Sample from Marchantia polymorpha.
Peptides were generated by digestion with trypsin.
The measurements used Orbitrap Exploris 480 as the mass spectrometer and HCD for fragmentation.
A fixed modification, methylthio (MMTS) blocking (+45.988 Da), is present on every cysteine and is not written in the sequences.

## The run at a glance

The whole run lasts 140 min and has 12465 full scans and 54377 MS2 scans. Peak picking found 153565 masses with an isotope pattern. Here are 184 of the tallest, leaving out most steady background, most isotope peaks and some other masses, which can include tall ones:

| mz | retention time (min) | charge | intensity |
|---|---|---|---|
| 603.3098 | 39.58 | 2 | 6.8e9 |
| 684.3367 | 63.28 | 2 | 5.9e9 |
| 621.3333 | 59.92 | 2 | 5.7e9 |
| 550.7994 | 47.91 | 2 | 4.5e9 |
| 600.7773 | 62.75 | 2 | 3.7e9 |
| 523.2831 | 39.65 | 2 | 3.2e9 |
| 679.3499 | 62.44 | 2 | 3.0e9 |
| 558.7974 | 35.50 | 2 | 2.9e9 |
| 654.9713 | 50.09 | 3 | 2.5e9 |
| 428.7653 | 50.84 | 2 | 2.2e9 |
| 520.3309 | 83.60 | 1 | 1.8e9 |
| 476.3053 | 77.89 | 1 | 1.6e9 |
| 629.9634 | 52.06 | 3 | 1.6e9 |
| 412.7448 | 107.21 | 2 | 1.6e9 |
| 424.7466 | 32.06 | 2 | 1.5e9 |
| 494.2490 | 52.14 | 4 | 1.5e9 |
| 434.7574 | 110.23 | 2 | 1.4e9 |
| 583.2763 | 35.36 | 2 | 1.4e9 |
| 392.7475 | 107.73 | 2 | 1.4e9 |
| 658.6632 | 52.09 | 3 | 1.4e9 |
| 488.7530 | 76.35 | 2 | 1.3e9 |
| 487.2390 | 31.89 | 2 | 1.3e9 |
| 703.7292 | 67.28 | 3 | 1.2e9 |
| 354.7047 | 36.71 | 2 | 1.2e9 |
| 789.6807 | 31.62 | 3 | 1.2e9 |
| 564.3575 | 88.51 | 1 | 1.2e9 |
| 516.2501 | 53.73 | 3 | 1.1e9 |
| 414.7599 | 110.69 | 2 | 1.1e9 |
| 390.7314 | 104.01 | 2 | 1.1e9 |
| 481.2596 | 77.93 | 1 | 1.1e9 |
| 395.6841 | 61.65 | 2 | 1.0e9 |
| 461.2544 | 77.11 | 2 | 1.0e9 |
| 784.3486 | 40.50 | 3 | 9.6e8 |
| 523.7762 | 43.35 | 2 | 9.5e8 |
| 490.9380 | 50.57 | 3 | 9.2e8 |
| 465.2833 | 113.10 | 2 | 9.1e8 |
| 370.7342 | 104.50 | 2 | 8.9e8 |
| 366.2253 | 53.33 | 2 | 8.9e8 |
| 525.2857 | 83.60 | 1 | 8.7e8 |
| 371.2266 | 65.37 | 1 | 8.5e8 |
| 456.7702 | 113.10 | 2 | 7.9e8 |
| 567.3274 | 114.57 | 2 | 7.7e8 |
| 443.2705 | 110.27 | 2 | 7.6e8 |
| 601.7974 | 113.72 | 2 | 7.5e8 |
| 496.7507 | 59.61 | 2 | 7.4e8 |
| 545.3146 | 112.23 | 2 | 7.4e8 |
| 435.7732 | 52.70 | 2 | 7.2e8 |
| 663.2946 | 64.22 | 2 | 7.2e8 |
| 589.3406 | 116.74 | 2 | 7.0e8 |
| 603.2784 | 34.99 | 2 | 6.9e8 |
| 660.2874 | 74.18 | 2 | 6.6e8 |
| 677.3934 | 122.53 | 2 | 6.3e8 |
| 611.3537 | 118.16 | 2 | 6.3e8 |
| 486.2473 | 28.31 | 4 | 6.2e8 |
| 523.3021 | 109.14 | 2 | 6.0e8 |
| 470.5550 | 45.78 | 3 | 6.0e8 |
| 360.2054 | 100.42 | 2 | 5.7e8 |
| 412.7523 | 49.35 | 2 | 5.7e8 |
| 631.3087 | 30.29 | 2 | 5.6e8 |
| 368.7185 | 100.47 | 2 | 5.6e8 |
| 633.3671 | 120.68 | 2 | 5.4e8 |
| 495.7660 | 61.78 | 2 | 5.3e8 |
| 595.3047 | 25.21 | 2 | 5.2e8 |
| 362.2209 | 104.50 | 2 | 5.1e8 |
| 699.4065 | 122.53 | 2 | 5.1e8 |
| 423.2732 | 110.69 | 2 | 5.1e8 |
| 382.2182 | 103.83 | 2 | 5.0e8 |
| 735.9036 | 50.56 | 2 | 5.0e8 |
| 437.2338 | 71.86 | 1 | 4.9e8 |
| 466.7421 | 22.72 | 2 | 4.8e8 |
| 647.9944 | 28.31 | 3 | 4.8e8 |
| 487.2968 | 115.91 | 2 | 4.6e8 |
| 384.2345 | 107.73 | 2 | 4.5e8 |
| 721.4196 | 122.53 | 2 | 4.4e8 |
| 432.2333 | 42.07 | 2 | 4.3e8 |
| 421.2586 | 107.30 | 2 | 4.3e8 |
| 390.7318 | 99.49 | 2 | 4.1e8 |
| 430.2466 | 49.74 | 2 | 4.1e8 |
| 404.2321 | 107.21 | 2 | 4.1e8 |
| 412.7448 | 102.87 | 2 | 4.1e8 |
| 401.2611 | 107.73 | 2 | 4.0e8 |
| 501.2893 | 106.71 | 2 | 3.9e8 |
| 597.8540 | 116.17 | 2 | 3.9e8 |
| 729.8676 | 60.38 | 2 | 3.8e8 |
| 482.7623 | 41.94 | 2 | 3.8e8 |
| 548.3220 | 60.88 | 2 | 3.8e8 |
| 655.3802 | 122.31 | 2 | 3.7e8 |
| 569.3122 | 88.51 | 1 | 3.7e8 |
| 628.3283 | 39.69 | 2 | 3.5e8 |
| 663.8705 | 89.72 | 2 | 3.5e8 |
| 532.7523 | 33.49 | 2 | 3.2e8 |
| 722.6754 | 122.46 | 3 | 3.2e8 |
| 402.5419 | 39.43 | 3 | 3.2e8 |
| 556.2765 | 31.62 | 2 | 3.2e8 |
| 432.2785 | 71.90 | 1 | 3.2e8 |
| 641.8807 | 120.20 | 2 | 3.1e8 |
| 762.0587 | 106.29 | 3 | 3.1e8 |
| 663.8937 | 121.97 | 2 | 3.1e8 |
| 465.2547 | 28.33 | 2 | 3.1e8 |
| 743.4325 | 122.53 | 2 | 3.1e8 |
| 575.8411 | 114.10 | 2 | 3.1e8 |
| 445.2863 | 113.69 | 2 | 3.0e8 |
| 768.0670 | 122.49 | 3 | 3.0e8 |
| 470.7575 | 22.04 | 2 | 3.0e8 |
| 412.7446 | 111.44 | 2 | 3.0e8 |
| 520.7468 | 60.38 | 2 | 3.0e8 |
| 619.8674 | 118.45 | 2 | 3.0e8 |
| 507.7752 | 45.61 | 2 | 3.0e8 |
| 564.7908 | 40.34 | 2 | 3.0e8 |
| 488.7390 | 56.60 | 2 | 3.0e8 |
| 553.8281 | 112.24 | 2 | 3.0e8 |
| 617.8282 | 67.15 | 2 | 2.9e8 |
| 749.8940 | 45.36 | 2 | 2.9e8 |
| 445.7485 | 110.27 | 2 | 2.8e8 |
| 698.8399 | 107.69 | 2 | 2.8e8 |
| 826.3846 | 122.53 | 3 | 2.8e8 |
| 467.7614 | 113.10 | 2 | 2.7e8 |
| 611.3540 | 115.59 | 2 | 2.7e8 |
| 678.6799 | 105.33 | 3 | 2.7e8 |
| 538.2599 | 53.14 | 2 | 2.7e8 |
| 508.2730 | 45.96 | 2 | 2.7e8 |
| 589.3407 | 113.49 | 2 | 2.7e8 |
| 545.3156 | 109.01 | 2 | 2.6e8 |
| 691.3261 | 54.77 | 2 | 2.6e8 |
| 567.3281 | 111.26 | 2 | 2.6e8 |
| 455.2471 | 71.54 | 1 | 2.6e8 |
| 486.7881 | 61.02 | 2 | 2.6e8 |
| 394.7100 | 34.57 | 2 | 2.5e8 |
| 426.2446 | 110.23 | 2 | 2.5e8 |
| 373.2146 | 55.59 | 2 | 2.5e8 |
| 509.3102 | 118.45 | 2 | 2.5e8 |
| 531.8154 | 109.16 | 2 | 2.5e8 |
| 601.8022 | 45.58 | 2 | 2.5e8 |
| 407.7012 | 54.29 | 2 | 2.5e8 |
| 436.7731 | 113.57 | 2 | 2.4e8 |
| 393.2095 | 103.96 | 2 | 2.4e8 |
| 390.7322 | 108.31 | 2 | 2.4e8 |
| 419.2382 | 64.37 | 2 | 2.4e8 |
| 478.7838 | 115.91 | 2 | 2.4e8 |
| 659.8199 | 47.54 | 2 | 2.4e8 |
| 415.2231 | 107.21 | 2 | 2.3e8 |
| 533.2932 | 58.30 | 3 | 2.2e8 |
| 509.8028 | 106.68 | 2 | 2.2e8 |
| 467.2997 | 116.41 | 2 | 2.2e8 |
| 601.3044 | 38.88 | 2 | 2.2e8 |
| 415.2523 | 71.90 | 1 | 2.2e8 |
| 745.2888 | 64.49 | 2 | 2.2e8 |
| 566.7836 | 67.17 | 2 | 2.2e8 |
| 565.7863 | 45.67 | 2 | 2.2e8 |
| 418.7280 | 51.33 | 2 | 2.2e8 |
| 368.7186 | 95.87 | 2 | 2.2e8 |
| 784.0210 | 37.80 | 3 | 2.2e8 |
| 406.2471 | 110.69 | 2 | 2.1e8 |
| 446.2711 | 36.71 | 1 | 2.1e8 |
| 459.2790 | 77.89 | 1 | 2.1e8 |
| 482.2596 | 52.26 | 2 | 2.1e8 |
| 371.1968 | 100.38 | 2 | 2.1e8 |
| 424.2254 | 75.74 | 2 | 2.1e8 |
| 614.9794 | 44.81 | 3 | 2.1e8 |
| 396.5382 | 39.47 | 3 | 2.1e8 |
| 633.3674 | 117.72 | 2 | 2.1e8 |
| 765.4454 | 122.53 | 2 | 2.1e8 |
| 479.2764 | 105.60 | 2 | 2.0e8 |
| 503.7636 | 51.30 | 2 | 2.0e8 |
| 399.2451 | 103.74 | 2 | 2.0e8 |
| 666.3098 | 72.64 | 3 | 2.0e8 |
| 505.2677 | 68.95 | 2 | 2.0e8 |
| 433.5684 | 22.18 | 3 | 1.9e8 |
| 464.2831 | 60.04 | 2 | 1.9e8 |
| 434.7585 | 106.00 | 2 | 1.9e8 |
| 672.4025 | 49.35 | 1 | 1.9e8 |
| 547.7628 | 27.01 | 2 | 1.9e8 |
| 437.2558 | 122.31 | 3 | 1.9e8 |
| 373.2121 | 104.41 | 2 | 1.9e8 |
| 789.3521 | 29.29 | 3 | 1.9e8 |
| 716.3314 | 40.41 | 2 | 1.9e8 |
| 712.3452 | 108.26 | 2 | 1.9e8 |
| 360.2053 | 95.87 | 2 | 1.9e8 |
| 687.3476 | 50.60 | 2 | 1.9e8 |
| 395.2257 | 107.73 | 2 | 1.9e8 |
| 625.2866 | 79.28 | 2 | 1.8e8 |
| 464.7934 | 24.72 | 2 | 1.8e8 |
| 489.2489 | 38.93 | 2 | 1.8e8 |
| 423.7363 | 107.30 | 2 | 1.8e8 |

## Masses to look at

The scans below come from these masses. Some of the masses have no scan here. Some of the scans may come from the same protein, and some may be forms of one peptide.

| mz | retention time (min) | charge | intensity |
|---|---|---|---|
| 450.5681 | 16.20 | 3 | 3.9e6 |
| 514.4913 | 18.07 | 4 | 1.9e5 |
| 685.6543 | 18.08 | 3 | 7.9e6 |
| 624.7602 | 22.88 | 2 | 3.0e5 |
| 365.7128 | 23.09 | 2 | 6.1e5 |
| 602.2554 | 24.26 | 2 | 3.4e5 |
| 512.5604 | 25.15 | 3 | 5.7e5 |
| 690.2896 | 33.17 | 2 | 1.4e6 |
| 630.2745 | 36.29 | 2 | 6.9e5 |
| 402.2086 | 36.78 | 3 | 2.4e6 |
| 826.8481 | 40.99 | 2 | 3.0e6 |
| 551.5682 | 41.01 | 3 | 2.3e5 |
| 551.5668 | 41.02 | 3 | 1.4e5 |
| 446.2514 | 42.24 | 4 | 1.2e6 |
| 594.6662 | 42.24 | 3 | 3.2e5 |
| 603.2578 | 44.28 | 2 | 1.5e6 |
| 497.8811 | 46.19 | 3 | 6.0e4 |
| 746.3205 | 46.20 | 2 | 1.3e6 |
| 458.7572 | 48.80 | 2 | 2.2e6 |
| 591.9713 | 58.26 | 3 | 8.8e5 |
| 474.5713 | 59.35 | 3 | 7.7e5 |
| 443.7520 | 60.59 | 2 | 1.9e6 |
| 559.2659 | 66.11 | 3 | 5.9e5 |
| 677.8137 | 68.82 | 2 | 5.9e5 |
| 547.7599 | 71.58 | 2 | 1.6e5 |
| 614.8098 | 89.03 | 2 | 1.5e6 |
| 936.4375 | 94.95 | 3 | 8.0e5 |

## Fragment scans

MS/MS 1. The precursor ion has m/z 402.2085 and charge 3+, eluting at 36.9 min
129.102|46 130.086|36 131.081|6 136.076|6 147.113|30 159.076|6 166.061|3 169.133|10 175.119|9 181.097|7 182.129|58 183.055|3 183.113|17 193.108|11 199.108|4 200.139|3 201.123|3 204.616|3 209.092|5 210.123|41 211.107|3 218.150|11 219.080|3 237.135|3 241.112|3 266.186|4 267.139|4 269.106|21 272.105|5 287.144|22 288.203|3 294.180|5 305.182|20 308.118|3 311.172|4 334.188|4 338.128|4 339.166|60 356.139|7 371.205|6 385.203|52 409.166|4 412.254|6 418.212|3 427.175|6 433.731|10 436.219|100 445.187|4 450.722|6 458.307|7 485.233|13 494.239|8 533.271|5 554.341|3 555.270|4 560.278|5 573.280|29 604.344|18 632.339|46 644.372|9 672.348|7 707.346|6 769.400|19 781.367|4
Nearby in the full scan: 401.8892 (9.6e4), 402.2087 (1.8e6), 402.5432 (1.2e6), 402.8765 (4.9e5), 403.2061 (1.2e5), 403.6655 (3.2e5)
Marked peaks: no ion series assigned
Possible sequences: unassigned

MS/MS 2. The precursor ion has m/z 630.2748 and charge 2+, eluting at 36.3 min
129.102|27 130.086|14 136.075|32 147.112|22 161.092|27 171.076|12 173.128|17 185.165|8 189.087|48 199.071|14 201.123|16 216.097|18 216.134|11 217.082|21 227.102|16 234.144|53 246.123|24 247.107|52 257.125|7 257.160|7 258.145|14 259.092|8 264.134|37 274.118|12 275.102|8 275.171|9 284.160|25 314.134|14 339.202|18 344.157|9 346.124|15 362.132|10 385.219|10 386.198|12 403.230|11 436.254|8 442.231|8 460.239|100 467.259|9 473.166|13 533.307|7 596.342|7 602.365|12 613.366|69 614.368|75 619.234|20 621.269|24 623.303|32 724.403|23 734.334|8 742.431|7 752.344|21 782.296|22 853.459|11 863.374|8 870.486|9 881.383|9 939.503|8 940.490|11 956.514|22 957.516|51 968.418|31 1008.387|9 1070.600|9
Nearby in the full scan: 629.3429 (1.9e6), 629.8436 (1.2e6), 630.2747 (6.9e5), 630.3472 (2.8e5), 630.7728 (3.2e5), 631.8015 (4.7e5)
Marked peaks:
  147.11 y1 +K
  234.14 y2 +S
  460.24 y4 +PE
  623.30 y5 +Y
  752.34 y6 +E
  881.38 y7 +E
  968.42 y8 +S
  129.10 y1-H2O
  130.09 y1-NH3
  216.13 y2-H2O
  442.23 y4-H2O
  734.33 y6-H2O
  863.37 y7-H2O
  274.12 b2-H2O
  275.10 b2-NH3
  362.13 b3-NH3
  619.23 b5-H2O
  782.30 b6-H2O
  1008.39 b8-H2O
  264.13 a2
  621.27 precursor-H2O 2+
  314.13 internal-PES
  346.12 internal-SEE
  136.08 imm(Y)
Possible sequences:
#1 QYSEEYPESK: 0.99
Source protein: non-specific serine/threonine protein kinase (AXG93_4170s1090, A0A176VL24)

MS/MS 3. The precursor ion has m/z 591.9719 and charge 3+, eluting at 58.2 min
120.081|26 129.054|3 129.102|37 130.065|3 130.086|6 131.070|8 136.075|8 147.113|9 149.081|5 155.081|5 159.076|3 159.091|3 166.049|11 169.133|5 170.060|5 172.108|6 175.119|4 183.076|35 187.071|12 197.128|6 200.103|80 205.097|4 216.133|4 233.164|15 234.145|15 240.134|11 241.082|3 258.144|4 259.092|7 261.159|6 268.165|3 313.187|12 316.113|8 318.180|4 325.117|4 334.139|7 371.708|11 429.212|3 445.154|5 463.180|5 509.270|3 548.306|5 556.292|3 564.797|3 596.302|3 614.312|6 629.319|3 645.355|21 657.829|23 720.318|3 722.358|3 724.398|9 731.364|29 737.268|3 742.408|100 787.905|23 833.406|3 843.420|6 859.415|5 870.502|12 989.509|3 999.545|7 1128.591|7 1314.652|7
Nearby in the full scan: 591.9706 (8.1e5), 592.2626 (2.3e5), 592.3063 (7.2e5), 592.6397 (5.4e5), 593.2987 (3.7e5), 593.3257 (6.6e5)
Marked peaks:
  147.11 y1 +K
  234.15 y2 +S
  548.31 y6
  645.36 y7 +P
  742.41 y8 +P
  371.71 y8 2+
  870.50 y9 +K
  999.55 y10 +E
  1128.59 y11 +E
  564.80 y11 2+
  629.32 y12 2+ +E
  1314.65 y13 +G
  657.83 y13 2+
  731.36 y14 2+ +F
  787.91 y15 2+ +L
  200.10 b2 +AQ
  313.19 b3 +L
  129.10 y1-H2O
  130.09 y1-NH3
  216.13 y2-H2O
  724.40 y8-H2O
  722.36 y14-H2O 2+
  843.42 y16-NH3 2+
  183.08 b2-NH3
  172.11 a2
  155.08 internal-PG
  159.08 internal-GE-CO
  187.07 internal-GE
  205.10 internal-FG
  233.16 internal-LF-CO
  240.13 internal-EK-H2O
  241.08 internal-EE-H2O
  258.14 internal-EK
  259.09 internal-EE
  261.16 internal-LF
  316.11 internal-GEE
  318.18 internal-LFG
  334.14 internal-FGE
  445.15 internal-GEEE
  463.18 internal-FGEE
  509.27 internal-PPGGSL
  120.08 imm(F)
Possible sequences:
#1 AQLFGEEEKPPGGSLSK: 0.99
Source protein: Eukaryotic translation initiation factor 2A (Mp_4g10950, A0AAF6B8M8)

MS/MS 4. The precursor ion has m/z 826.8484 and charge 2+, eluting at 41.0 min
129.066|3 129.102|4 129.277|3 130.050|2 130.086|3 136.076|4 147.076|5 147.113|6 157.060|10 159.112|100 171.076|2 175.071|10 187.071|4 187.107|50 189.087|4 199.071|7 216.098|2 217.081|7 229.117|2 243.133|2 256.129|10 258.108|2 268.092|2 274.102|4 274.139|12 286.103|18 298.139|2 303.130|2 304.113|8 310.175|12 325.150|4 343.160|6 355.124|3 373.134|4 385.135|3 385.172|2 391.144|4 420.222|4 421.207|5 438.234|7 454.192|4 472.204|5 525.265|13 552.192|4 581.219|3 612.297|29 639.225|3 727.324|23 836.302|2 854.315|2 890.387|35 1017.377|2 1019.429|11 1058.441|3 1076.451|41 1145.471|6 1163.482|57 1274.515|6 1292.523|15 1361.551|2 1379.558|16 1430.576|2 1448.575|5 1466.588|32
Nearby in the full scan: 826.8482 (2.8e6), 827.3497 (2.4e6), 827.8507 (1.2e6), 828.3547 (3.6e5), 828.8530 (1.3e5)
Marked peaks:
  147.11 y1 +K
  310.18 y2 +Y
  438.23 y3 +Q
  525.27 y4 +S
  612.30 y5 +S
  727.32 y6 +D
  890.39 y7 +Y
  1019.43 y8 +E
  1076.45 y9 +G
  1163.48 y10 +S
  1292.52 y11 +E
  1379.56 y12 +S
  1466.59 y13 +S
  187.11 b2 +SV
  274.14 b3 +S
  129.10 y1-H2O
  130.09 y1-NH3
  420.22 y3-H2O
  421.21 y3-NH3
  1058.44 y9-H2O
  1145.47 y10-H2O
  1274.52 y11-H2O
  1361.55 y12-H2O
  1448.58 y13-H2O
  256.13 b3-H2O
  343.16 b4-H2O
  472.20 b5-H2O
  159.11 a2
  147.08 internal-SS-CO
  157.06 internal-SS-H2O
  175.07 internal-SS
  187.07 internal-GE
  189.09 internal-SE-CO
  199.07 internal-SE-H2O
  216.10 internal-SQ
  217.08 internal-SE
  274.10 internal-ESG
  286.10 internal-SSE-H2O
  303.13 internal-SSQ
  304.11 internal-SSE
  391.14 internal-SSES
  136.08 imm(Y)
Possible sequences:
#1 SVSSESGEYDSSQYK: 0.99
Source protein: non-specific serine/threonine protein kinase (AXG93_4170s1090, A0A176VL24)

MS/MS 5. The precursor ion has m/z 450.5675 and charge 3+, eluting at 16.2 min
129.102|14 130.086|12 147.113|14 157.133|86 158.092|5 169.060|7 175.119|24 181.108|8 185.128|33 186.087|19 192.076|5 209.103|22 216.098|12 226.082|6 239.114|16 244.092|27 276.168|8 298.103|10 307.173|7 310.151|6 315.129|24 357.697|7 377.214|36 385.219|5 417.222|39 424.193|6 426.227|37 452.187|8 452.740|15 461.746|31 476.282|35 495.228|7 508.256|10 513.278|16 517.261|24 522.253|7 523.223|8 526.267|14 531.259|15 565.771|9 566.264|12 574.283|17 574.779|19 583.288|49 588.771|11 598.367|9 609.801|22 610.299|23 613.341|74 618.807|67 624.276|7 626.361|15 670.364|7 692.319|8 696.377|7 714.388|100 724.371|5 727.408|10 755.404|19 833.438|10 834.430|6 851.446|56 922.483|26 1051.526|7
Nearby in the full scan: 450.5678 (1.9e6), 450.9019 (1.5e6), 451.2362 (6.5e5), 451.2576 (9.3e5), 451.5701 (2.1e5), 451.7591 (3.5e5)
Marked peaks:
  175.12 y1 +R
  276.17 y2 +T
  377.21 y3 +T
  476.28 y4 +V
  613.34 y5 +H
  307.17 y5 2+
  714.39 y6 +T
  357.70 y6 2+
  851.45 y7 +H
  426.23 y7 2+
  922.48 y8 +A
  461.75 y8 2+
  1051.53 y9 +E
  526.27 y9 2+
  583.29 y10 2+ +N
  618.81 y11 2+ +A
  185.13 b2 +LA
  158.09 y1-NH3
  696.38 y6-H2O
  833.44 y7-H2O
  417.22 y7-H2O 2+
  452.74 y8-H2O 2+
  517.26 y9-H2O 2+
  574.28 y10-H2O 2+
  574.78 y10-NH3 2+
  609.80 y11-H2O 2+
  610.30 y11-NH3 2+
  157.13 a2
  181.11 internal-AH-CO
  186.09 internal-AN
  209.10 internal-AH
  216.10 internal-NE-CO
  226.08 internal-NE-H2O
  239.11 internal-HT
  244.09 internal-NE
  310.15 internal-AHT
  315.13 internal-ANE
  452.19 internal-NEAH
Possible sequences:
#1 LANEAHTHVTTR: 0.99
Source protein: non-specific serine/threonine protein kinase (AXG93_4170s1090, A0A176VL24)
Likely co-fragmented peptide: RVEQLEK [z=2] - y1 147.11, b3 385.22, b4 513.28, b5 626.36, b6 755.40

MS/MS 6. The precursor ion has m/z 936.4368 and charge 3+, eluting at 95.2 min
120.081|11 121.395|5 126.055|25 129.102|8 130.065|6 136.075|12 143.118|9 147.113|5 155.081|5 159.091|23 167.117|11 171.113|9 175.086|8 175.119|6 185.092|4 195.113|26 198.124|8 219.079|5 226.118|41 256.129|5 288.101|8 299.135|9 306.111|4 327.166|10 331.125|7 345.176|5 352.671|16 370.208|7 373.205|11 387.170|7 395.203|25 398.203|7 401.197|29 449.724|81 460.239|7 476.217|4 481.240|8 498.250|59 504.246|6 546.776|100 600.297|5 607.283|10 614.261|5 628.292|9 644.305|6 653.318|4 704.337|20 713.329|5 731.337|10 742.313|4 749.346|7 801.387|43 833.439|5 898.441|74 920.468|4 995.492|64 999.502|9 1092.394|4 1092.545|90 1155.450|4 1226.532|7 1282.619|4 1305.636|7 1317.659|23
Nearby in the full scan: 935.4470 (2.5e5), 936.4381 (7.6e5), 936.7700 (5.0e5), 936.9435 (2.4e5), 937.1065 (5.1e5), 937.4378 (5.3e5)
Marked peaks:
  175.12 y1 +R
  395.20 y3 +YG
  607.28 y5 +PD
  704.34 y6 +P
  352.67 y6 2+
  801.39 y7 +P
  401.20 y7 2+
  898.44 y8 +P
  449.72 y8 2+
  995.49 y9 +P
  498.25 y9 2+
  1092.55 y10 +P
  546.78 y10 2+
  1317.66 y12 +PQ
  219.08 b2 +MS
  306.11 b3 +S
  476.22 b5 +VA
  749.35 b8 +SSV
  1226.53 b12
  288.10 b3-H2O
  387.17 b4-H2O
  731.34 b8-H2O
  143.12 internal-VA-CO
  167.12 internal-PP-CO
  171.11 internal-VA
  195.11 internal-PP
  198.12 internal-PQ-CO
  226.12 internal-PQ
  327.17 internal-TPQ
  331.13 internal-SQD
  345.18 internal-SSVA
  504.25 internal-PPPPD
  120.08 imm(F)
  136.08 imm(Y)
Possible sequences:
#1 MSSVASSVFSQDYTPQPPPPPPDYGR: 0.99
Source protein: non-specific serine/threonine protein kinase (AXG93_4170s1090, A0A176VL24)

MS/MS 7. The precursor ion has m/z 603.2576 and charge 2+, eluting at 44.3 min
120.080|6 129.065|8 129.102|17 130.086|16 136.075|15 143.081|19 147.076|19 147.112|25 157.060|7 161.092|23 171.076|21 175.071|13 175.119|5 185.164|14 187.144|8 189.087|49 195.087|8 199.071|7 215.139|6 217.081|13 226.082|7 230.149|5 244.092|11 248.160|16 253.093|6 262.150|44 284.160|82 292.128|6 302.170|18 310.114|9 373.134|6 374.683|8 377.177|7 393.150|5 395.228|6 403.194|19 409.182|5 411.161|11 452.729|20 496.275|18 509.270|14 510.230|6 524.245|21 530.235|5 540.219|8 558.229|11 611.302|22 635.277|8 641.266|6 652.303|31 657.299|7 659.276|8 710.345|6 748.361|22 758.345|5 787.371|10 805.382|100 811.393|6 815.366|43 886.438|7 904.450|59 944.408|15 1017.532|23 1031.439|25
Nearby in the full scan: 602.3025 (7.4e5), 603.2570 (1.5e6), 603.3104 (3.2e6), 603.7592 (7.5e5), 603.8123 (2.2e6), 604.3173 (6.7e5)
Marked peaks:
  175.12 y1 +R
  262.15 y2 +S
  377.18 y3 +D
  524.25 y4 +F
  652.30 y5 +Q
  815.37 y6 +Y
  944.41 y7 +E
  1031.44 y8 +S
  175.07 b2 +SS
  635.28 y5-NH3
  157.06 b2-H2O
  244.09 b3-H2O
  373.13 b4-H2O
  147.08 a2
  120.08 imm(F)
  136.08 imm(Y)
Possible sequences:
#1 SSSEYQFDSR: 0.99
Source protein: non-specific serine/threonine protein kinase (AXG93_4170s1090, A0A176VL24)

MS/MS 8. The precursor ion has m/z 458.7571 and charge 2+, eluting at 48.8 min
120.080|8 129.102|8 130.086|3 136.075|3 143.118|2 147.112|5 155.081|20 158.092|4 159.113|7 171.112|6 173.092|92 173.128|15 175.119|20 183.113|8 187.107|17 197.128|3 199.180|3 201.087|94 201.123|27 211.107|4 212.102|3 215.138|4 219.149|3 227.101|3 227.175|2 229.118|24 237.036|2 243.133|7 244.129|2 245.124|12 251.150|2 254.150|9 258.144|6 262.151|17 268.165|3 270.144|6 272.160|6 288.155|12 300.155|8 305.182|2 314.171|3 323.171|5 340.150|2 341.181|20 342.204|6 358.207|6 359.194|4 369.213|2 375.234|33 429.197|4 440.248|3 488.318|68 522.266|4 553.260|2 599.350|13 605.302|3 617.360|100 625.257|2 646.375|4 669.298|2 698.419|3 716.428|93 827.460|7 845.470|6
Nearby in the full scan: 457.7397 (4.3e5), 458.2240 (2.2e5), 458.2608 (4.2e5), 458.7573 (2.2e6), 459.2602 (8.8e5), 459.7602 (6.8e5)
Marked peaks:
  175.12 y1 +R
  262.15 y2 +S
  375.23 y3 +I
  488.32 y4 +I
  617.36 y5 +E
  716.43 y6 +V
  845.47 y7 +E
  201.09 b2 +AE
  300.16 b3 +V
  429.20 b4 +E
  158.09 y1-NH3
  245.12 y2-NH3
  358.21 y3-NH3
  599.35 y5-H2O
  698.42 y6-H2O
  827.46 y7-H2O
  173.09 a2
  272.16 a3
  173.13 internal-IS-CO
  183.11 internal-IS-H2O
  199.18 internal-II-CO
  201.12 internal-IS
  211.11 internal-EV-H2O
  215.14 internal-EI-CO
  227.18 internal-II
  229.12 internal-EV
  243.13 internal-EI
  342.20 internal-VEI
Possible sequences:
#1 AEVEIISR: 0.99
Source protein: non-specific serine/threonine protein kinase (AXG93_4170s1090, A0A176VL24)

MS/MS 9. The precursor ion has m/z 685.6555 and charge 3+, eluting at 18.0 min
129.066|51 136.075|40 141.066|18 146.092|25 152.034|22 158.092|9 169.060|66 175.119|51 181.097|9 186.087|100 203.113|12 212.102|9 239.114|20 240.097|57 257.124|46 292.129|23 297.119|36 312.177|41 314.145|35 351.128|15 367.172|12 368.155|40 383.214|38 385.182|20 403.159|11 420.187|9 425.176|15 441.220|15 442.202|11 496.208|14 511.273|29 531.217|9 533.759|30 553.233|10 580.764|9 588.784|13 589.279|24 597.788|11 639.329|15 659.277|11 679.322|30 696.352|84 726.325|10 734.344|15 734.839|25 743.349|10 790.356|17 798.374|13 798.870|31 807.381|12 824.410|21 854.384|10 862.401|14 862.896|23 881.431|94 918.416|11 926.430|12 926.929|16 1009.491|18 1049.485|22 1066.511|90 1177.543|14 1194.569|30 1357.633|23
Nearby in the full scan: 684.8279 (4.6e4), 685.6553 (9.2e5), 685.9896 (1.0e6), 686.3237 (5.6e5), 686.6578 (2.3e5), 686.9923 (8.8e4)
Marked peaks:
  175.12 y1 +R
  312.18 y2 +H
  383.21 y3 +A
  511.27 y4 +Q
  639.33 y5 +Q
  696.35 y6 +G
  824.41 y7 +Q
  881.43 y8 +G
  441.22 y8 2+
  1009.49 y9 +Q
  1066.51 y10 +G
  533.76 y10 2+
  1194.57 y11 +Q
  597.79 y11 2+
  1357.63 y12 +Y
  679.32 y12 2+
  743.35 y13 2+ +Q
  807.38 y14 2+ +Q
  186.09 b2 +GQ
  314.15 b3 +Q
  442.20 b4 +Q
  1049.49 y10-NH3
  1177.54 y11-NH3
  589.28 y11-NH3 2+
  734.84 y13-NH3 2+
  798.87 y14-NH3 2+
  862.90 y15-NH3 2+
  926.93 y16-NH3 2+
  169.06 b2-NH3
  297.12 b3-NH3
  425.18 b4-NH3
  553.23 b5-NH3
  158.09 a2
  257.12 internal-QQ
  292.13 internal-QY
  385.18 internal-QQQ
  420.19 internal-QQY
  136.08 imm(Y)
Possible sequences:
#1 GQQQQQYQGQGQGQQAHR: 0.99
Source protein: non-specific serine/threonine protein kinase (AXG93_4170s1090, A0A176VL24)

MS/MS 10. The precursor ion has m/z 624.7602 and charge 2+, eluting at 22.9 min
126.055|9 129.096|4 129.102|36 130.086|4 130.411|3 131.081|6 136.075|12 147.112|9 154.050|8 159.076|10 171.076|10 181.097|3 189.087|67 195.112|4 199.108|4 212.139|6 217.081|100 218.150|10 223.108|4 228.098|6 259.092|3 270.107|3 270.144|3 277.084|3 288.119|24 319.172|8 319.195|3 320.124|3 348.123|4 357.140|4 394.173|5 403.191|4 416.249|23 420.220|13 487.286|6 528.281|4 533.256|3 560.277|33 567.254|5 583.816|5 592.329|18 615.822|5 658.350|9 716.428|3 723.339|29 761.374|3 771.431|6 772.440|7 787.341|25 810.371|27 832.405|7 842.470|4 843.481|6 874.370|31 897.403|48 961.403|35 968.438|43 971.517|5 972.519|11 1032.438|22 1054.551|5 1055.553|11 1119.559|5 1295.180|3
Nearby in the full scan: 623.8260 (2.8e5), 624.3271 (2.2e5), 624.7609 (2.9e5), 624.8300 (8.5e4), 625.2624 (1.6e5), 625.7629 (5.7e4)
Marked peaks:
  319.17 y3 +GSR
  420.22 y4 +T
  567.25 y5 +M(+15.99)
  787.34 y7 +YG
  394.17 y7 2+
  874.37 y8 +S
  961.40 y9 +S
  1032.44 y10 +A
  217.08 b2 +SE
  288.12 b3 +A
  403.19 y4-NH3
  560.28 y6-CH4SO
  723.34 y7-CH4SO
  810.37 y8-CH4SO
  897.40 y9-CH4SO
  968.44 y10-CH4SO
  270.11 b3-H2O
  357.14 b4-H2O
  189.09 a2
  131.08 internal-AS-CO
  159.08 internal-AS
  136.08 imm(Y)
Possible sequences:
#1 SEASSYGM(+15.99)TGSR: 0.99
Source protein: non-specific serine/threonine protein kinase (AXG93_4170s1090, A0A176VL24)

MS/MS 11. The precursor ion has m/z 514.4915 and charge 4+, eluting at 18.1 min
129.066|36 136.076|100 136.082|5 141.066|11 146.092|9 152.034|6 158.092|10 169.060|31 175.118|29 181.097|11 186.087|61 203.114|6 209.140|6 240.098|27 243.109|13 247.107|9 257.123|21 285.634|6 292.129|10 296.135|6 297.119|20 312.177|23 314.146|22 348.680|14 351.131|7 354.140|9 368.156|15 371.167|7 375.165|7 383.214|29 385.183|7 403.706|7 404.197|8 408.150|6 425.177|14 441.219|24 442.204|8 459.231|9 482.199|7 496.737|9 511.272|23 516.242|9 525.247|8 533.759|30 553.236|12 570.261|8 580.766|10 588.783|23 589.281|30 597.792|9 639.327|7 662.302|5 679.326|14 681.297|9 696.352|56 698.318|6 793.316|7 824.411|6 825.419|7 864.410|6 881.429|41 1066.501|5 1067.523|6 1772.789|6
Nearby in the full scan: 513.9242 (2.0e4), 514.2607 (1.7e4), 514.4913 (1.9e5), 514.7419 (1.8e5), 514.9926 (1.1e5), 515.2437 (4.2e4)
Same neutral mass as scan 9, at another charge and at about the same time. The peaks in common include scan 9's y6, y7, y8, y8 2+, y10, y10 2+, y11 2+ and y12 2+.
Marked peaks:
  175.12 y1 +R
  312.18 y2 +H
  383.21 y3 +A
  511.27 y4 +Q
  639.33 y5 +Q
  696.35 y6 +G
  348.68 y6 2+
  824.41 y7 +Q
  881.43 y8 +G
  441.22 y8 2+
  1066.50 y10 +GQ
  533.76 y10 2+
  597.79 y11 2+ +Q
  679.33 y12 2+ +Y
  186.09 b2 +GQ
  314.15 b3 +Q
  442.20 b4 +Q
  570.26 b5 +Q
  698.32 b6 +Q
  404.20 y7-NH3 2+
  864.41 y8-NH3
  496.74 y9-NH3 2+
  525.25 y10-NH3 2+
  589.28 y11-NH3 2+
  169.06 b2-NH3
  296.14 b3-H2O
  297.12 b3-NH3
  425.18 b4-NH3
  553.24 b5-NH3
  681.30 b6-NH3
  158.09 a2
  243.11 internal-GQG
  257.12 internal-QQ
  292.13 internal-QY
  371.17 internal-QGQG
  385.18 internal-QQQ
  136.08 imm(Y)
Possible sequences:
#1 GQQQQQYQGQGQGQQAHR: 0.99
Source protein: non-specific serine/threonine protein kinase (AXG93_4170s1090, A0A176VL24)

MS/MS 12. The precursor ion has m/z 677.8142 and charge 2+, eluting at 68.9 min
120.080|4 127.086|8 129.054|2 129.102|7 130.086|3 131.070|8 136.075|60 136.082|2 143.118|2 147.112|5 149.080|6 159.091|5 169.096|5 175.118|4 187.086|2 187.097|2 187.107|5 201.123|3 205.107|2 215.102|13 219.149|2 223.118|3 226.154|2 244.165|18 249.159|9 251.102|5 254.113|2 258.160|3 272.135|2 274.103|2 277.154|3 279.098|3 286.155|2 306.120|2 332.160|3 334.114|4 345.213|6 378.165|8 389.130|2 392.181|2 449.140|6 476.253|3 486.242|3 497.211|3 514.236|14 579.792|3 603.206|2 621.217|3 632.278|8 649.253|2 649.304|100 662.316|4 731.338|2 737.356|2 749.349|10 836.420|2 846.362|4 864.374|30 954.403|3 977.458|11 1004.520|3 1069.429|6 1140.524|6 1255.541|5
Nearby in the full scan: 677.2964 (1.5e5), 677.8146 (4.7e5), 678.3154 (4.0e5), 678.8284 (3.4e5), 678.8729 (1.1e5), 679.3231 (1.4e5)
Marked peaks:
  147.11 y1 +K
  244.17 y2 +P
  345.21 y3 +T
  476.25 y4 +M
  662.32 y6 +GE
  749.35 y7 +S
  864.37 y8 +D
  977.46 y9 +L
  1140.52 y10 +Y
  1255.54 y11 +D
  215.10 b2 +VD
  378.17 b3 +Y
  129.10 y1-H2O
  130.09 y1-NH3
  226.15 y2-H2O
  731.34 y7-H2O
  846.36 y8-H2O
  187.11 a2
  249.16 internal-YL-CO
  251.10 internal-DY-CO
  274.10 internal-SGE
  277.15 internal-YL
  279.10 internal-DY
  389.13 internal-DSGE
  392.18 internal-DYL
  136.08 imm(Y)
Possible sequences:
#1 VDYLDSGEMTPK: 0.99
Source protein: non-specific serine/threonine protein kinase (AXG93_4170s1090, A0A176VL24)

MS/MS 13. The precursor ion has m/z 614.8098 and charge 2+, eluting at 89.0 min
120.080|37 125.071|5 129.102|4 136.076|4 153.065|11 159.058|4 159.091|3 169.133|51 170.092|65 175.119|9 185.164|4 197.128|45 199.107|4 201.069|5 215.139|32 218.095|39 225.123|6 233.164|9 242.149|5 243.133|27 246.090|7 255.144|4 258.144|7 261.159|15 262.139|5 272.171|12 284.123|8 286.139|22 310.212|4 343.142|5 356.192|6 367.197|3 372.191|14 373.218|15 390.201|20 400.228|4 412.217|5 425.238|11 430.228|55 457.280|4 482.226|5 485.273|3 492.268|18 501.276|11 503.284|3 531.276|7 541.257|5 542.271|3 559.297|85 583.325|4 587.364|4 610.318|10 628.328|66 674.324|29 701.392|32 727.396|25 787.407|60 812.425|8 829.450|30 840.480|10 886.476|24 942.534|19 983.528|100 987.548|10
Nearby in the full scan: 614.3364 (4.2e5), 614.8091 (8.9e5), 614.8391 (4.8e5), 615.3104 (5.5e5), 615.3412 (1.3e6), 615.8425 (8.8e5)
Marked peaks:
  175.12 y1 +R
  373.22 y3 +PT
  559.30 y4 +W
  674.32 y5 +D
  787.41 y6 +I
  886.48 y7 +V
  983.53 y8 +P
  492.27 y8 2+
  246.09 b2 +NM
  343.14 b3 +P
  356.19 y3-NH3
  542.27 y4-NH3
  218.10 a2
  310.21 internal-PVI
  425.24 internal-PVID
  159.09 imm(W)
Possible sequences:
#1 NMPVIDWPTR: 0.98
Source protein: non-specific serine/threonine protein kinase (AXG93_4170s1090, A0A176VL24)
Likely co-fragmented peptide: ELFLVPTPADK [z=2] - b2 243.13, y2 262.14, b3 390.20, y4 430.23, b4 503.28, y5 531.28, y6 628.33, y7 727.40, y8 840.48, y9 987.55

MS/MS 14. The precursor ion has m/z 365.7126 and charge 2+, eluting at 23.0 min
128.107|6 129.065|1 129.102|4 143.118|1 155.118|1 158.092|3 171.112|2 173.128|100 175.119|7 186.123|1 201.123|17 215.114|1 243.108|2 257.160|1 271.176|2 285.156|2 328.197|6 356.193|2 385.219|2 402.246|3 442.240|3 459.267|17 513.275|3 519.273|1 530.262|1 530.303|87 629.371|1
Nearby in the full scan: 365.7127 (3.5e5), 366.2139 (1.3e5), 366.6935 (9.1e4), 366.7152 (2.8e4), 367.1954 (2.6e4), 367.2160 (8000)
Marked peaks:
  175.12 y1 +R
  402.25 y4 +GGL
  459.27 y5 +G
  530.30 y6 +A
  629.37 y7 +V
  201.12 b2 +TV
  158.09 y1-NH3
  271.18 y2-NH3
  328.20 y3-NH3
  385.22 y4-NH3
  442.24 y5-NH3
  513.28 y6-NH3
  173.13 a2
  129.07 internal-AG
  143.12 internal-VA-CO
  171.11 internal-VA
  243.11 internal-AGGG
  285.16 internal-VAGG
Possible sequences:
#1 TVAGGGLR: 0.99
Source protein: non-specific serine/threonine protein kinase (AXG93_4170s1090, A0A176VL24)

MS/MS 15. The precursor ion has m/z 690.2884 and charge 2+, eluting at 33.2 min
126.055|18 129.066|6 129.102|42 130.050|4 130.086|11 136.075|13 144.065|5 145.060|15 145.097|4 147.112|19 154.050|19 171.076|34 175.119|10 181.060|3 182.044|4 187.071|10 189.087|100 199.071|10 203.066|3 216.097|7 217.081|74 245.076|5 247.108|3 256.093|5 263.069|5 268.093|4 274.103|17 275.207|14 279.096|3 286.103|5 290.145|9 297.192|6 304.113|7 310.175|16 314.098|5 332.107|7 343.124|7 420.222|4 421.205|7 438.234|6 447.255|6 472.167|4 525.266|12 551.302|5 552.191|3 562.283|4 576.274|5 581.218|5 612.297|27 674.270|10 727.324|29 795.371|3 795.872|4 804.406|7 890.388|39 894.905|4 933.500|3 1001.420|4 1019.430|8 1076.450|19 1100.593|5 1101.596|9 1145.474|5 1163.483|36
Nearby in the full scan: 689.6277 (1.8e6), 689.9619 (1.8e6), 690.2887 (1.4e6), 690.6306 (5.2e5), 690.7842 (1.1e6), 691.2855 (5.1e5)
Relative to scan 4, this peptide measures about 273.12 Da lighter. The peaks in common include scan 4's y3, y4, y5, y6, y7, y8, y9 and y10.
Marked peaks:
  147.11 y1 +K
  310.18 y2 +Y
  438.23 y3 +Q
  525.27 y4 +S
  612.30 y5 +S
  727.32 y6 +D
  890.39 y7 +Y
  1019.43 y8 +E
  1076.45 y9 +G
  1163.48 y10 +S
  217.08 b2 +SE
  304.11 b3 +S
  129.10 y1-H2O
  130.09 y1-NH3
  420.22 y3-H2O
  421.21 y3-NH3
  1001.42 y8-H2O
  1145.47 y10-H2O
  199.07 b2-H2O
  286.10 b3-H2O
  343.12 b4-H2O
  472.17 b5-H2O
  189.09 a2
  145.06 internal-SG
  187.07 internal-GE
  203.07 internal-DS
  216.10 internal-SQ
  256.09 internal-ESG-H2O
  274.10 internal-ESG
  279.10 internal-YD
  136.08 imm(Y)
Possible sequences:
#1 SESGEYDSSQYK: 0.90
Source protein: non-specific serine/threonine protein kinase (AXG93_4170s1090, A0A176VL24)

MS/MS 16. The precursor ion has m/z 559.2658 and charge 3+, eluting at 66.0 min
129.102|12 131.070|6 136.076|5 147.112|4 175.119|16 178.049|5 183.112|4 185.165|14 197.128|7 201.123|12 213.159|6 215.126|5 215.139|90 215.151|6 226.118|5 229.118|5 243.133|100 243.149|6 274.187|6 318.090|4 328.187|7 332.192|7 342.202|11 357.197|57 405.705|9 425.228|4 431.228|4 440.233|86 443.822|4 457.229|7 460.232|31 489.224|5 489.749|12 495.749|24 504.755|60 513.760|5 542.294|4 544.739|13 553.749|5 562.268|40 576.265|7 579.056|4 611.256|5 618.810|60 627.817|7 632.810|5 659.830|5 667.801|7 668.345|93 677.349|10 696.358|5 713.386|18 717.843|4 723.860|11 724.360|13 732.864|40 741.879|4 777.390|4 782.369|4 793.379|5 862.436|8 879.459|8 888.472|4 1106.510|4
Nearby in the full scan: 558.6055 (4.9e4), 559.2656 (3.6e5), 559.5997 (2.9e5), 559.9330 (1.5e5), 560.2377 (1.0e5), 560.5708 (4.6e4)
Marked peaks:
  175.12 y1 +R
  460.23 y4 +PGM
  713.39 y6 +PR
  357.20 y6 2+
  489.22 y8 2+ +PS(+79.97)
  611.26 y10 2+ +DE
  667.80 y11 2+ +L
  243.13 b2 +IE
  342.20 b3 +V
  696.36 y6-NH3
  879.46 y8-H3PO4
  440.23 y8-H3PO4 2+
  504.76 y9-H3PO4 2+
  544.74 y9-H2O 2+
  562.27 y10-H3PO4 2+
  618.81 y11-H3PO4 2+
  668.35 y12-H3PO4 2+
  732.86 y13-H3PO4 2+
  215.14 a2
  185.17 internal-VL-CO
  201.12 internal-EV-CO
  213.16 internal-VL
  229.12 internal-EV
  328.19 internal-VLD
  457.23 internal-EVLD
Possible sequences:
#1 IEVLDEPS(+79.97)PRPGMR: 0.98
Source protein: non-specific serine/threonine protein kinase (AXG93_4170s1090, A0A176VL24)

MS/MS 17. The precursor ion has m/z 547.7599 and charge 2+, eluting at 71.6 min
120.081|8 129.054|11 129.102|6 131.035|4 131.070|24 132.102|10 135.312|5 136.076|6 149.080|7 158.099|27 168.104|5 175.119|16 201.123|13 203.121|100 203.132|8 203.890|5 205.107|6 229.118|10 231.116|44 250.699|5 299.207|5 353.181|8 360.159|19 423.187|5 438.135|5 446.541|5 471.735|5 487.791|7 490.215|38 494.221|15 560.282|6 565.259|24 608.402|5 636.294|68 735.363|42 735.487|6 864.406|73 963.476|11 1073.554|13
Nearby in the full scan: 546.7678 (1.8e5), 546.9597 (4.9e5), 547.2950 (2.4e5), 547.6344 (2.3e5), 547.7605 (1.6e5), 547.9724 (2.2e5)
Marked peaks:
  175.12 y1 +R
  423.19 y3 +CV
  494.22 y4 +A
  565.26 y5 +A
  636.29 y6 +A
  735.36 y7 +V
  864.41 y8 +E
  963.48 y9 +V
  231.12 b2 +MV
  360.16 b3 +E
  203.12 a2
  201.12 internal-VE-CO
  229.12 internal-VE
Possible sequences:
#1 MVEVAAACVR: 0.99
Source protein: non-specific serine/threonine protein kinase (AXG93_4170s1090, A0A176VL24)

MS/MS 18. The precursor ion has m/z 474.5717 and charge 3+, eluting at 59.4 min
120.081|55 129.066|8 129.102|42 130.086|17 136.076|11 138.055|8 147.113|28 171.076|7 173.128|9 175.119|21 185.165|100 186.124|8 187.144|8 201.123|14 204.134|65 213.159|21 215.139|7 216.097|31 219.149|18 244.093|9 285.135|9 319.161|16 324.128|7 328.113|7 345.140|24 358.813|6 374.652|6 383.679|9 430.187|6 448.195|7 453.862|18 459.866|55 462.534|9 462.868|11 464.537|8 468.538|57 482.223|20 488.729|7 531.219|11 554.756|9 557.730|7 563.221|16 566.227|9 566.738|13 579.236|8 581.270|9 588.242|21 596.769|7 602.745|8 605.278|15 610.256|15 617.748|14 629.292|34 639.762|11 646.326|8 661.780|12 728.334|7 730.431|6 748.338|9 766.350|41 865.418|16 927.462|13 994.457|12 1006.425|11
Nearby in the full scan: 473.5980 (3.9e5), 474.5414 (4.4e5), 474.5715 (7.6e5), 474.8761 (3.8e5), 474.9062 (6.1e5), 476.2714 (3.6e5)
Marked peaks:
  147.11 y1 +K
  204.13 y2 +G
  319.16 y3 +D
  482.22 y4 +Y
  629.29 y5 +F
  766.35 y6 +H
  383.68 y6 2+
  865.42 y7 +V
  994.46 y8 +E
  554.76 y9 2+ +N
  605.28 y10 2+ +T
  213.16 b2 +LV
  129.10 y1-H2O
  130.09 y1-NH3
  186.12 y2-H2O
  748.34 y6-H2O
  488.73 y8-H2O 2+
  596.77 y10-NH3 2+
  185.17 a2
  173.13 internal-VT-CO
  201.12 internal-VT
  216.10 internal-TN
  244.09 internal-NE
  285.14 internal-HF
  345.14 internal-TNE
  448.20 internal-HFY
  563.22 internal-HFYD
  120.08 imm(F)
  136.08 imm(Y)
Possible sequences:
#1 LVTNEVHFYDGK: 0.99
Source protein: Eukaryotic translation initiation factor 2A (Mp_4g10950, A0AAF6B8M8)

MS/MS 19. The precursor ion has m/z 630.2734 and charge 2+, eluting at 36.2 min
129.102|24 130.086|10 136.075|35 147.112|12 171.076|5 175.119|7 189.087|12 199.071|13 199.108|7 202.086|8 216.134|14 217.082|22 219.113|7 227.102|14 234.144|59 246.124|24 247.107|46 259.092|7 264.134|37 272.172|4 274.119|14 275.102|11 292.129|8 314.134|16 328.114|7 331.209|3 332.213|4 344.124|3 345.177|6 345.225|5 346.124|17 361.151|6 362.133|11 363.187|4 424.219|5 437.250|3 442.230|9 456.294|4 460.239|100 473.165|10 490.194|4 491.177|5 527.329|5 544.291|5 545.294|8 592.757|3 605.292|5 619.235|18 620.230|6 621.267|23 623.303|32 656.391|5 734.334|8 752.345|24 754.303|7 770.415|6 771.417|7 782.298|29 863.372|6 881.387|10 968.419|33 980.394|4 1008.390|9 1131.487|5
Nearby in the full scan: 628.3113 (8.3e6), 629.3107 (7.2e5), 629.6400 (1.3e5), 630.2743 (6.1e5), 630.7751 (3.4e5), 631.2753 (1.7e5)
The same precursor as scan 2 and at about the same time. Recurring here: that scan's y1, y2, y4, y5, y6, y7 and y8.
Marked peaks:
  147.11 y1 +K
  234.14 y2 +S
  363.19 y3 +E
  460.24 y4 +P
  623.30 y5 +Y
  752.35 y6 +E
  881.39 y7 +E
  968.42 y8 +S
  1131.49 y9 +Y
  292.13 b2 +QY
  129.10 y1-H2O
  130.09 y1-NH3
  216.13 y2-H2O
  345.18 y3-H2O
  442.23 y4-H2O
  605.29 y5-H2O
  734.33 y6-H2O
  863.37 y7-H2O
  274.12 b2-H2O
  275.10 b2-NH3
  361.15 b3-H2O
  362.13 b3-NH3
  490.19 b4-H2O
  491.18 b4-NH3
  619.24 b5-H2O
  782.30 b6-H2O
  1008.39 b8-H2O
  264.13 a2
  621.27 precursor-H2O 2+
  189.09 internal-SE-CO
  199.07 internal-SE-H2O
  199.11 internal-PE-CO
  217.08 internal-SE
  227.10 internal-PE
  259.09 internal-EE
  314.13 internal-PES
  328.11 internal-SEE-H2O
  346.12 internal-SEE
  136.08 imm(Y)
Possible sequences:
#1 QYSEEYPESK: 0.99
Source protein: non-specific serine/threonine protein kinase (AXG93_4170s1090, A0A176VL24)

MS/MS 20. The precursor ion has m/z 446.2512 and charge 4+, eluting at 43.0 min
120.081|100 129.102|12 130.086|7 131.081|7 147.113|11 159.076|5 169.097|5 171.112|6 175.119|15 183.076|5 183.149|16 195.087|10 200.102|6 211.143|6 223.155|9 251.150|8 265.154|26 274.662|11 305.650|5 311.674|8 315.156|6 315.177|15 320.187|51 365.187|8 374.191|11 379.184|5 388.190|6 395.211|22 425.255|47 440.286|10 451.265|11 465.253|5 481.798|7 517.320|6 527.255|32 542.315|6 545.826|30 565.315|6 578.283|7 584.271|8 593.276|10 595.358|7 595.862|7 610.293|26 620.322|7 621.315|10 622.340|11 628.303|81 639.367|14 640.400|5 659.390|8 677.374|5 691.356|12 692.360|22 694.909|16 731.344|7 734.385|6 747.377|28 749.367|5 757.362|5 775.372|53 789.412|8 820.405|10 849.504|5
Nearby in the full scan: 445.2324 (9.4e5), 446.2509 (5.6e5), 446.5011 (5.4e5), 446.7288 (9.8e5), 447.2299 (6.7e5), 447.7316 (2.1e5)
Marked peaks:
  175.12 y1 +R
  542.32 y4 +PNR
  639.37 y5 +P
  320.19 y5 2+
  849.50 y7 +PL
  425.26 y7 2+
  481.80 y8 2+ +L
  517.32 y9 2+ +A
  545.83 y10 2+ +G
  595.36 y11 2+ +V
  659.39 y12 2+ +Q
  694.91 y13 2+ +A
  200.10 b2 +AQ
  593.28 b6
  749.37 b8 +VG
  820.41 b9 +A
  622.34 y5-NH3
  311.67 y5-NH3 2+
  183.08 b2-NH3
  465.25 internal-PPNR
  595.86 y11 2+ 13C
Possible sequences:
#1 AQGHAQVGALPLPPNRR: 0.99
Source protein: non-specific serine/threonine protein kinase (AXG93_4170s1090, A0A176VL24)

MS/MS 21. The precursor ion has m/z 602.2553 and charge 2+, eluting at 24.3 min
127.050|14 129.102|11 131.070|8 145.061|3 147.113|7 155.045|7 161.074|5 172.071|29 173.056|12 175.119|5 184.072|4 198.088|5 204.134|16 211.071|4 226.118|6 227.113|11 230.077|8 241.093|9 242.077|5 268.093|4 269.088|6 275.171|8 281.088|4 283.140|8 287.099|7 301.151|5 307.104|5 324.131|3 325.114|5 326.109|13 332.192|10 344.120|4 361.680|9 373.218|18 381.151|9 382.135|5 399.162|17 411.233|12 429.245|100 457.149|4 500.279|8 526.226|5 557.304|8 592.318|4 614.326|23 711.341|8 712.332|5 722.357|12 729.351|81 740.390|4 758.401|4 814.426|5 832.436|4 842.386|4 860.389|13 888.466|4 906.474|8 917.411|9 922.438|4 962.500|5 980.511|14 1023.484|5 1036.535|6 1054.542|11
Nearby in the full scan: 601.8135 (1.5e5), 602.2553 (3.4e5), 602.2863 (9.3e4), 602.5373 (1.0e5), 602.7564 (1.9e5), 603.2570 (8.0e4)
Marked peaks:
  147.11 y1 +K
  204.13 y2 +G
  275.17 y3 +A
  332.19 y4 +G
  429.25 y5 +P
  500.28 y6 +A
  557.30 y7 +G
  614.33 y8 +G
  729.35 y9 +N(+0.98)
  860.39 y10 +M
  917.41 y11 +G
  173.06 b2 +GD
  230.08 b3 +G
  287.10 b4 +G
  344.12 b5 +G
  129.10 y1-H2O
  712.33 y9-NH3
  155.05 b2-H2O
  269.09 b4-H2O
  326.11 b5-H2O
  457.15 b6-H2O
  145.06 a2
  172.07 internal-GGG
  226.12 internal-GAP
  283.14 internal-GGAP
Possible sequences:
#1 GDGGGMN(+0.98)GGAPGAGK: 0.99
Source protein: non-specific serine/threonine protein kinase (AXG93_4170s1090, A0A176VL24)

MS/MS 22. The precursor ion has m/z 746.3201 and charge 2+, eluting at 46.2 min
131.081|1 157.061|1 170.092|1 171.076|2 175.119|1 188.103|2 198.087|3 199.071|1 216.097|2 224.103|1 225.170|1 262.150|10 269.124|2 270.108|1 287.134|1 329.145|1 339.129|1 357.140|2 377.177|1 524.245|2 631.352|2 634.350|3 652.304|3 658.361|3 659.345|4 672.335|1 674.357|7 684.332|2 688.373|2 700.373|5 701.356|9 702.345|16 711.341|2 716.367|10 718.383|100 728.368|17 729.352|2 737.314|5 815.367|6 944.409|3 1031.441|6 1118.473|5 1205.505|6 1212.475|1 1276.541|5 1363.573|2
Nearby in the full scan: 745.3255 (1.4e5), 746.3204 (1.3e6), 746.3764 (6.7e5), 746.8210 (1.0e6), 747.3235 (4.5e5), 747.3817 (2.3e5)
Relative to scan 7, this peptide measures about 286.12 Da heavier. Recurring here: that scan's y1, y2, y3, y4, y5, y6, y7 and y8.
Marked peaks:
  175.12 y1 +R
  262.15 y2 +S
  377.18 y3 +D
  524.25 y4 +F
  652.30 y5 +Q
  815.37 y6 +Y
  944.41 y7 +E
  1031.44 y8 +S
  1118.47 y9 +S
  1205.51 y10 +S
  1276.54 y11 +A
  1363.57 y12 +S
  216.10 b2 +QS
  287.13 b3 +A
  198.09 b2-H2O
  199.07 b2-NH3
  269.12 b3-H2O
  270.11 b3-NH3
  357.14 b4-NH3
  1212.48 b11-H2O
  188.10 a2
  737.31 precursor-H2O 2+
Possible sequences:
#1 QSASSSEYQFDSR: 0.99
Source protein: non-specific serine/threonine protein kinase (AXG93_4170s1090, A0A176VL24)

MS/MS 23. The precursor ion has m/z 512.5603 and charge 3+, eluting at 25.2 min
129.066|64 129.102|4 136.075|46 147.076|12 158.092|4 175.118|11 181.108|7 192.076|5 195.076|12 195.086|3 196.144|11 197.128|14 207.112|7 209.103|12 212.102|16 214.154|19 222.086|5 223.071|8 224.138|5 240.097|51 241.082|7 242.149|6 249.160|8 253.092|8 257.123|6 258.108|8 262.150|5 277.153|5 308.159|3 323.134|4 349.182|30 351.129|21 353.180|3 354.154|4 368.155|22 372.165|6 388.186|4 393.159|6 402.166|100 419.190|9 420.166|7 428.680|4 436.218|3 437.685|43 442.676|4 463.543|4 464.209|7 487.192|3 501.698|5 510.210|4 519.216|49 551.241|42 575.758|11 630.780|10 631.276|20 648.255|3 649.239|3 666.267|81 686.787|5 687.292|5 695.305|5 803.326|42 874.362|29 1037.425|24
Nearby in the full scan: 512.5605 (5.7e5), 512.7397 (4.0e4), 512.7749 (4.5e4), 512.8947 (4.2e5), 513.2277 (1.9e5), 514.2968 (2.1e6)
Marked peaks:
  175.12 y1 +R
  262.15 y2 +S
  349.18 y3 +S
  464.21 y4 +D
  551.24 y5 +S
  666.27 y6 +D
  803.33 y7 +H
  402.17 y7 2+
  874.36 y8 +A
  437.69 y8 2+
  1037.43 y9 +Y
  519.22 y9 2+
  575.76 y10 2+ +I
  258.11 b2 +EQ
  158.09 y1-NH3
  648.26 y6-H2O
  649.24 y6-NH3
  393.16 y7-H2O 2+
  428.68 y8-H2O 2+
  510.21 y9-H2O 2+
  630.78 y11-H2O 2+
  631.28 y11-NH3 2+
  695.31 y12-NH3 2+
  240.10 b2-H2O
  241.08 b2-NH3
  368.16 b3-H2O
  181.11 internal-AH-CO
  209.10 internal-AH
  214.15 internal-QI-CO
  242.15 internal-QI
  249.16 internal-IY-CO
  253.09 internal-HD
  257.12 internal-QQ
  277.15 internal-IY
  372.17 internal-YAH
  487.19 internal-YAHD
  136.08 imm(Y)
Possible sequences:
#1 EQQIYAHDSDSSR: 0.99
Source protein: non-specific serine/threonine protein kinase (AXG93_4170s1090, A0A176VL24)

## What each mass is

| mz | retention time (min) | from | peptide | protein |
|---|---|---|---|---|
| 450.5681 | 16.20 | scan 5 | LANEAHTHVTTR | non-specific serine/threonine protein kinase (A0A176VL24) |
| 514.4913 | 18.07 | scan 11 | GQQQQQYQGQGQGQQAHR | non-specific serine/threonine protein kinase (A0A176VL24) |
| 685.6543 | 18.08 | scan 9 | GQQQQQYQGQGQGQQAHR | non-specific serine/threonine protein kinase (A0A176VL24) |
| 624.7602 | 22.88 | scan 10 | SEASSYGM(+15.99)TGSR | non-specific serine/threonine protein kinase (A0A176VL24) |
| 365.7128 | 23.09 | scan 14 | TVAGGGLR | non-specific serine/threonine protein kinase (A0A176VL24) |
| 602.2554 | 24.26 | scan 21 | GDGGGMN(+0.98)GGAPGAGK | non-specific serine/threonine protein kinase (A0A176VL24) |
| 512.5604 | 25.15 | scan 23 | EQQIYAHDSDSSR | non-specific serine/threonine protein kinase (A0A176VL24) |
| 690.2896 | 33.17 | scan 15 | SESGEYDSSQYK | non-specific serine/threonine protein kinase (A0A176VL24) |
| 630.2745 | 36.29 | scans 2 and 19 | QYSEEYPESK | non-specific serine/threonine protein kinase (A0A176VL24) |
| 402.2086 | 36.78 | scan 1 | unlabelled | - |
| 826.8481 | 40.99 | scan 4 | SVSSESGEYDSSQYK | non-specific serine/threonine protein kinase (A0A176VL24) |
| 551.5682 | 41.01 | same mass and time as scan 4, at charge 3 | SVSSESGEYDSSQYK | non-specific serine/threonine protein kinase (A0A176VL24) |
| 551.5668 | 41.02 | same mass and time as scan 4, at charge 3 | SVSSESGEYDSSQYK | non-specific serine/threonine protein kinase (A0A176VL24) |
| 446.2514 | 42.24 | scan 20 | AQGHAQVGALPLPPNRR | non-specific serine/threonine protein kinase (A0A176VL24) |
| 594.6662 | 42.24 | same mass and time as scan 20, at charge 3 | AQGHAQVGALPLPPNRR | non-specific serine/threonine protein kinase (A0A176VL24) |
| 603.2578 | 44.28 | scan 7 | SSSEYQFDSR | non-specific serine/threonine protein kinase (A0A176VL24) |
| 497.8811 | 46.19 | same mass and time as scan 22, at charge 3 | QSASSSEYQFDSR | non-specific serine/threonine protein kinase (A0A176VL24) |
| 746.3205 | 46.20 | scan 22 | QSASSSEYQFDSR | non-specific serine/threonine protein kinase (A0A176VL24) |
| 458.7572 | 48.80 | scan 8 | AEVEIISR | non-specific serine/threonine protein kinase (A0A176VL24) |
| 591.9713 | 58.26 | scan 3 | AQLFGEEEKPPGGSLSK | Eukaryotic translation initiation factor 2A (A0AAF6B8M8) |
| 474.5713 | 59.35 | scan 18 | LVTNEVHFYDGK | Eukaryotic translation initiation factor 2A (A0AAF6B8M8) |
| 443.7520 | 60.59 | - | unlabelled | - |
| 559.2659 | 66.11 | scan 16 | IEVLDEPS(+79.97)PRPGMR | non-specific serine/threonine protein kinase (A0A176VL24) |
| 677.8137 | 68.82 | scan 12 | VDYLDSGEMTPK | non-specific serine/threonine protein kinase (A0A176VL24) |
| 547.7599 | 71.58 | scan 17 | MVEVAAACVR | non-specific serine/threonine protein kinase (A0A176VL24) |
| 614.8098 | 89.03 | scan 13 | NMPVIDWPTR | non-specific serine/threonine protein kinase (A0A176VL24) |
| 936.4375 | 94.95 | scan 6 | MSSVASSVFSQDYTPQPPPPPPDYGR | non-specific serine/threonine protein kinase (A0A176VL24) |

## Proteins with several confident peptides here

- Scans 2, 4, 5, 6, 7, 8, 9, 10, 11, 12, 13, 14, 15, 16, 17, 19, 20, 21, 22 and 23: 18 peptides of non-specific serine/threonine protein kinase (AXG93_4170s1090, A0A176VL24). These scans cover residues 123-146, 155-169, 243-250, 289-298, 348-359, 448-457, 493-507, 539-551, 559-589, 596-634 and 670-705 of its 725 residues.
- Scans 3 and 18: 2 peptides of Eukaryotic translation initiation factor 2A (Mp_4g10950, A0AAF6B8M8). These scans cover residues 141-152 and 456-472 of its 493 residues.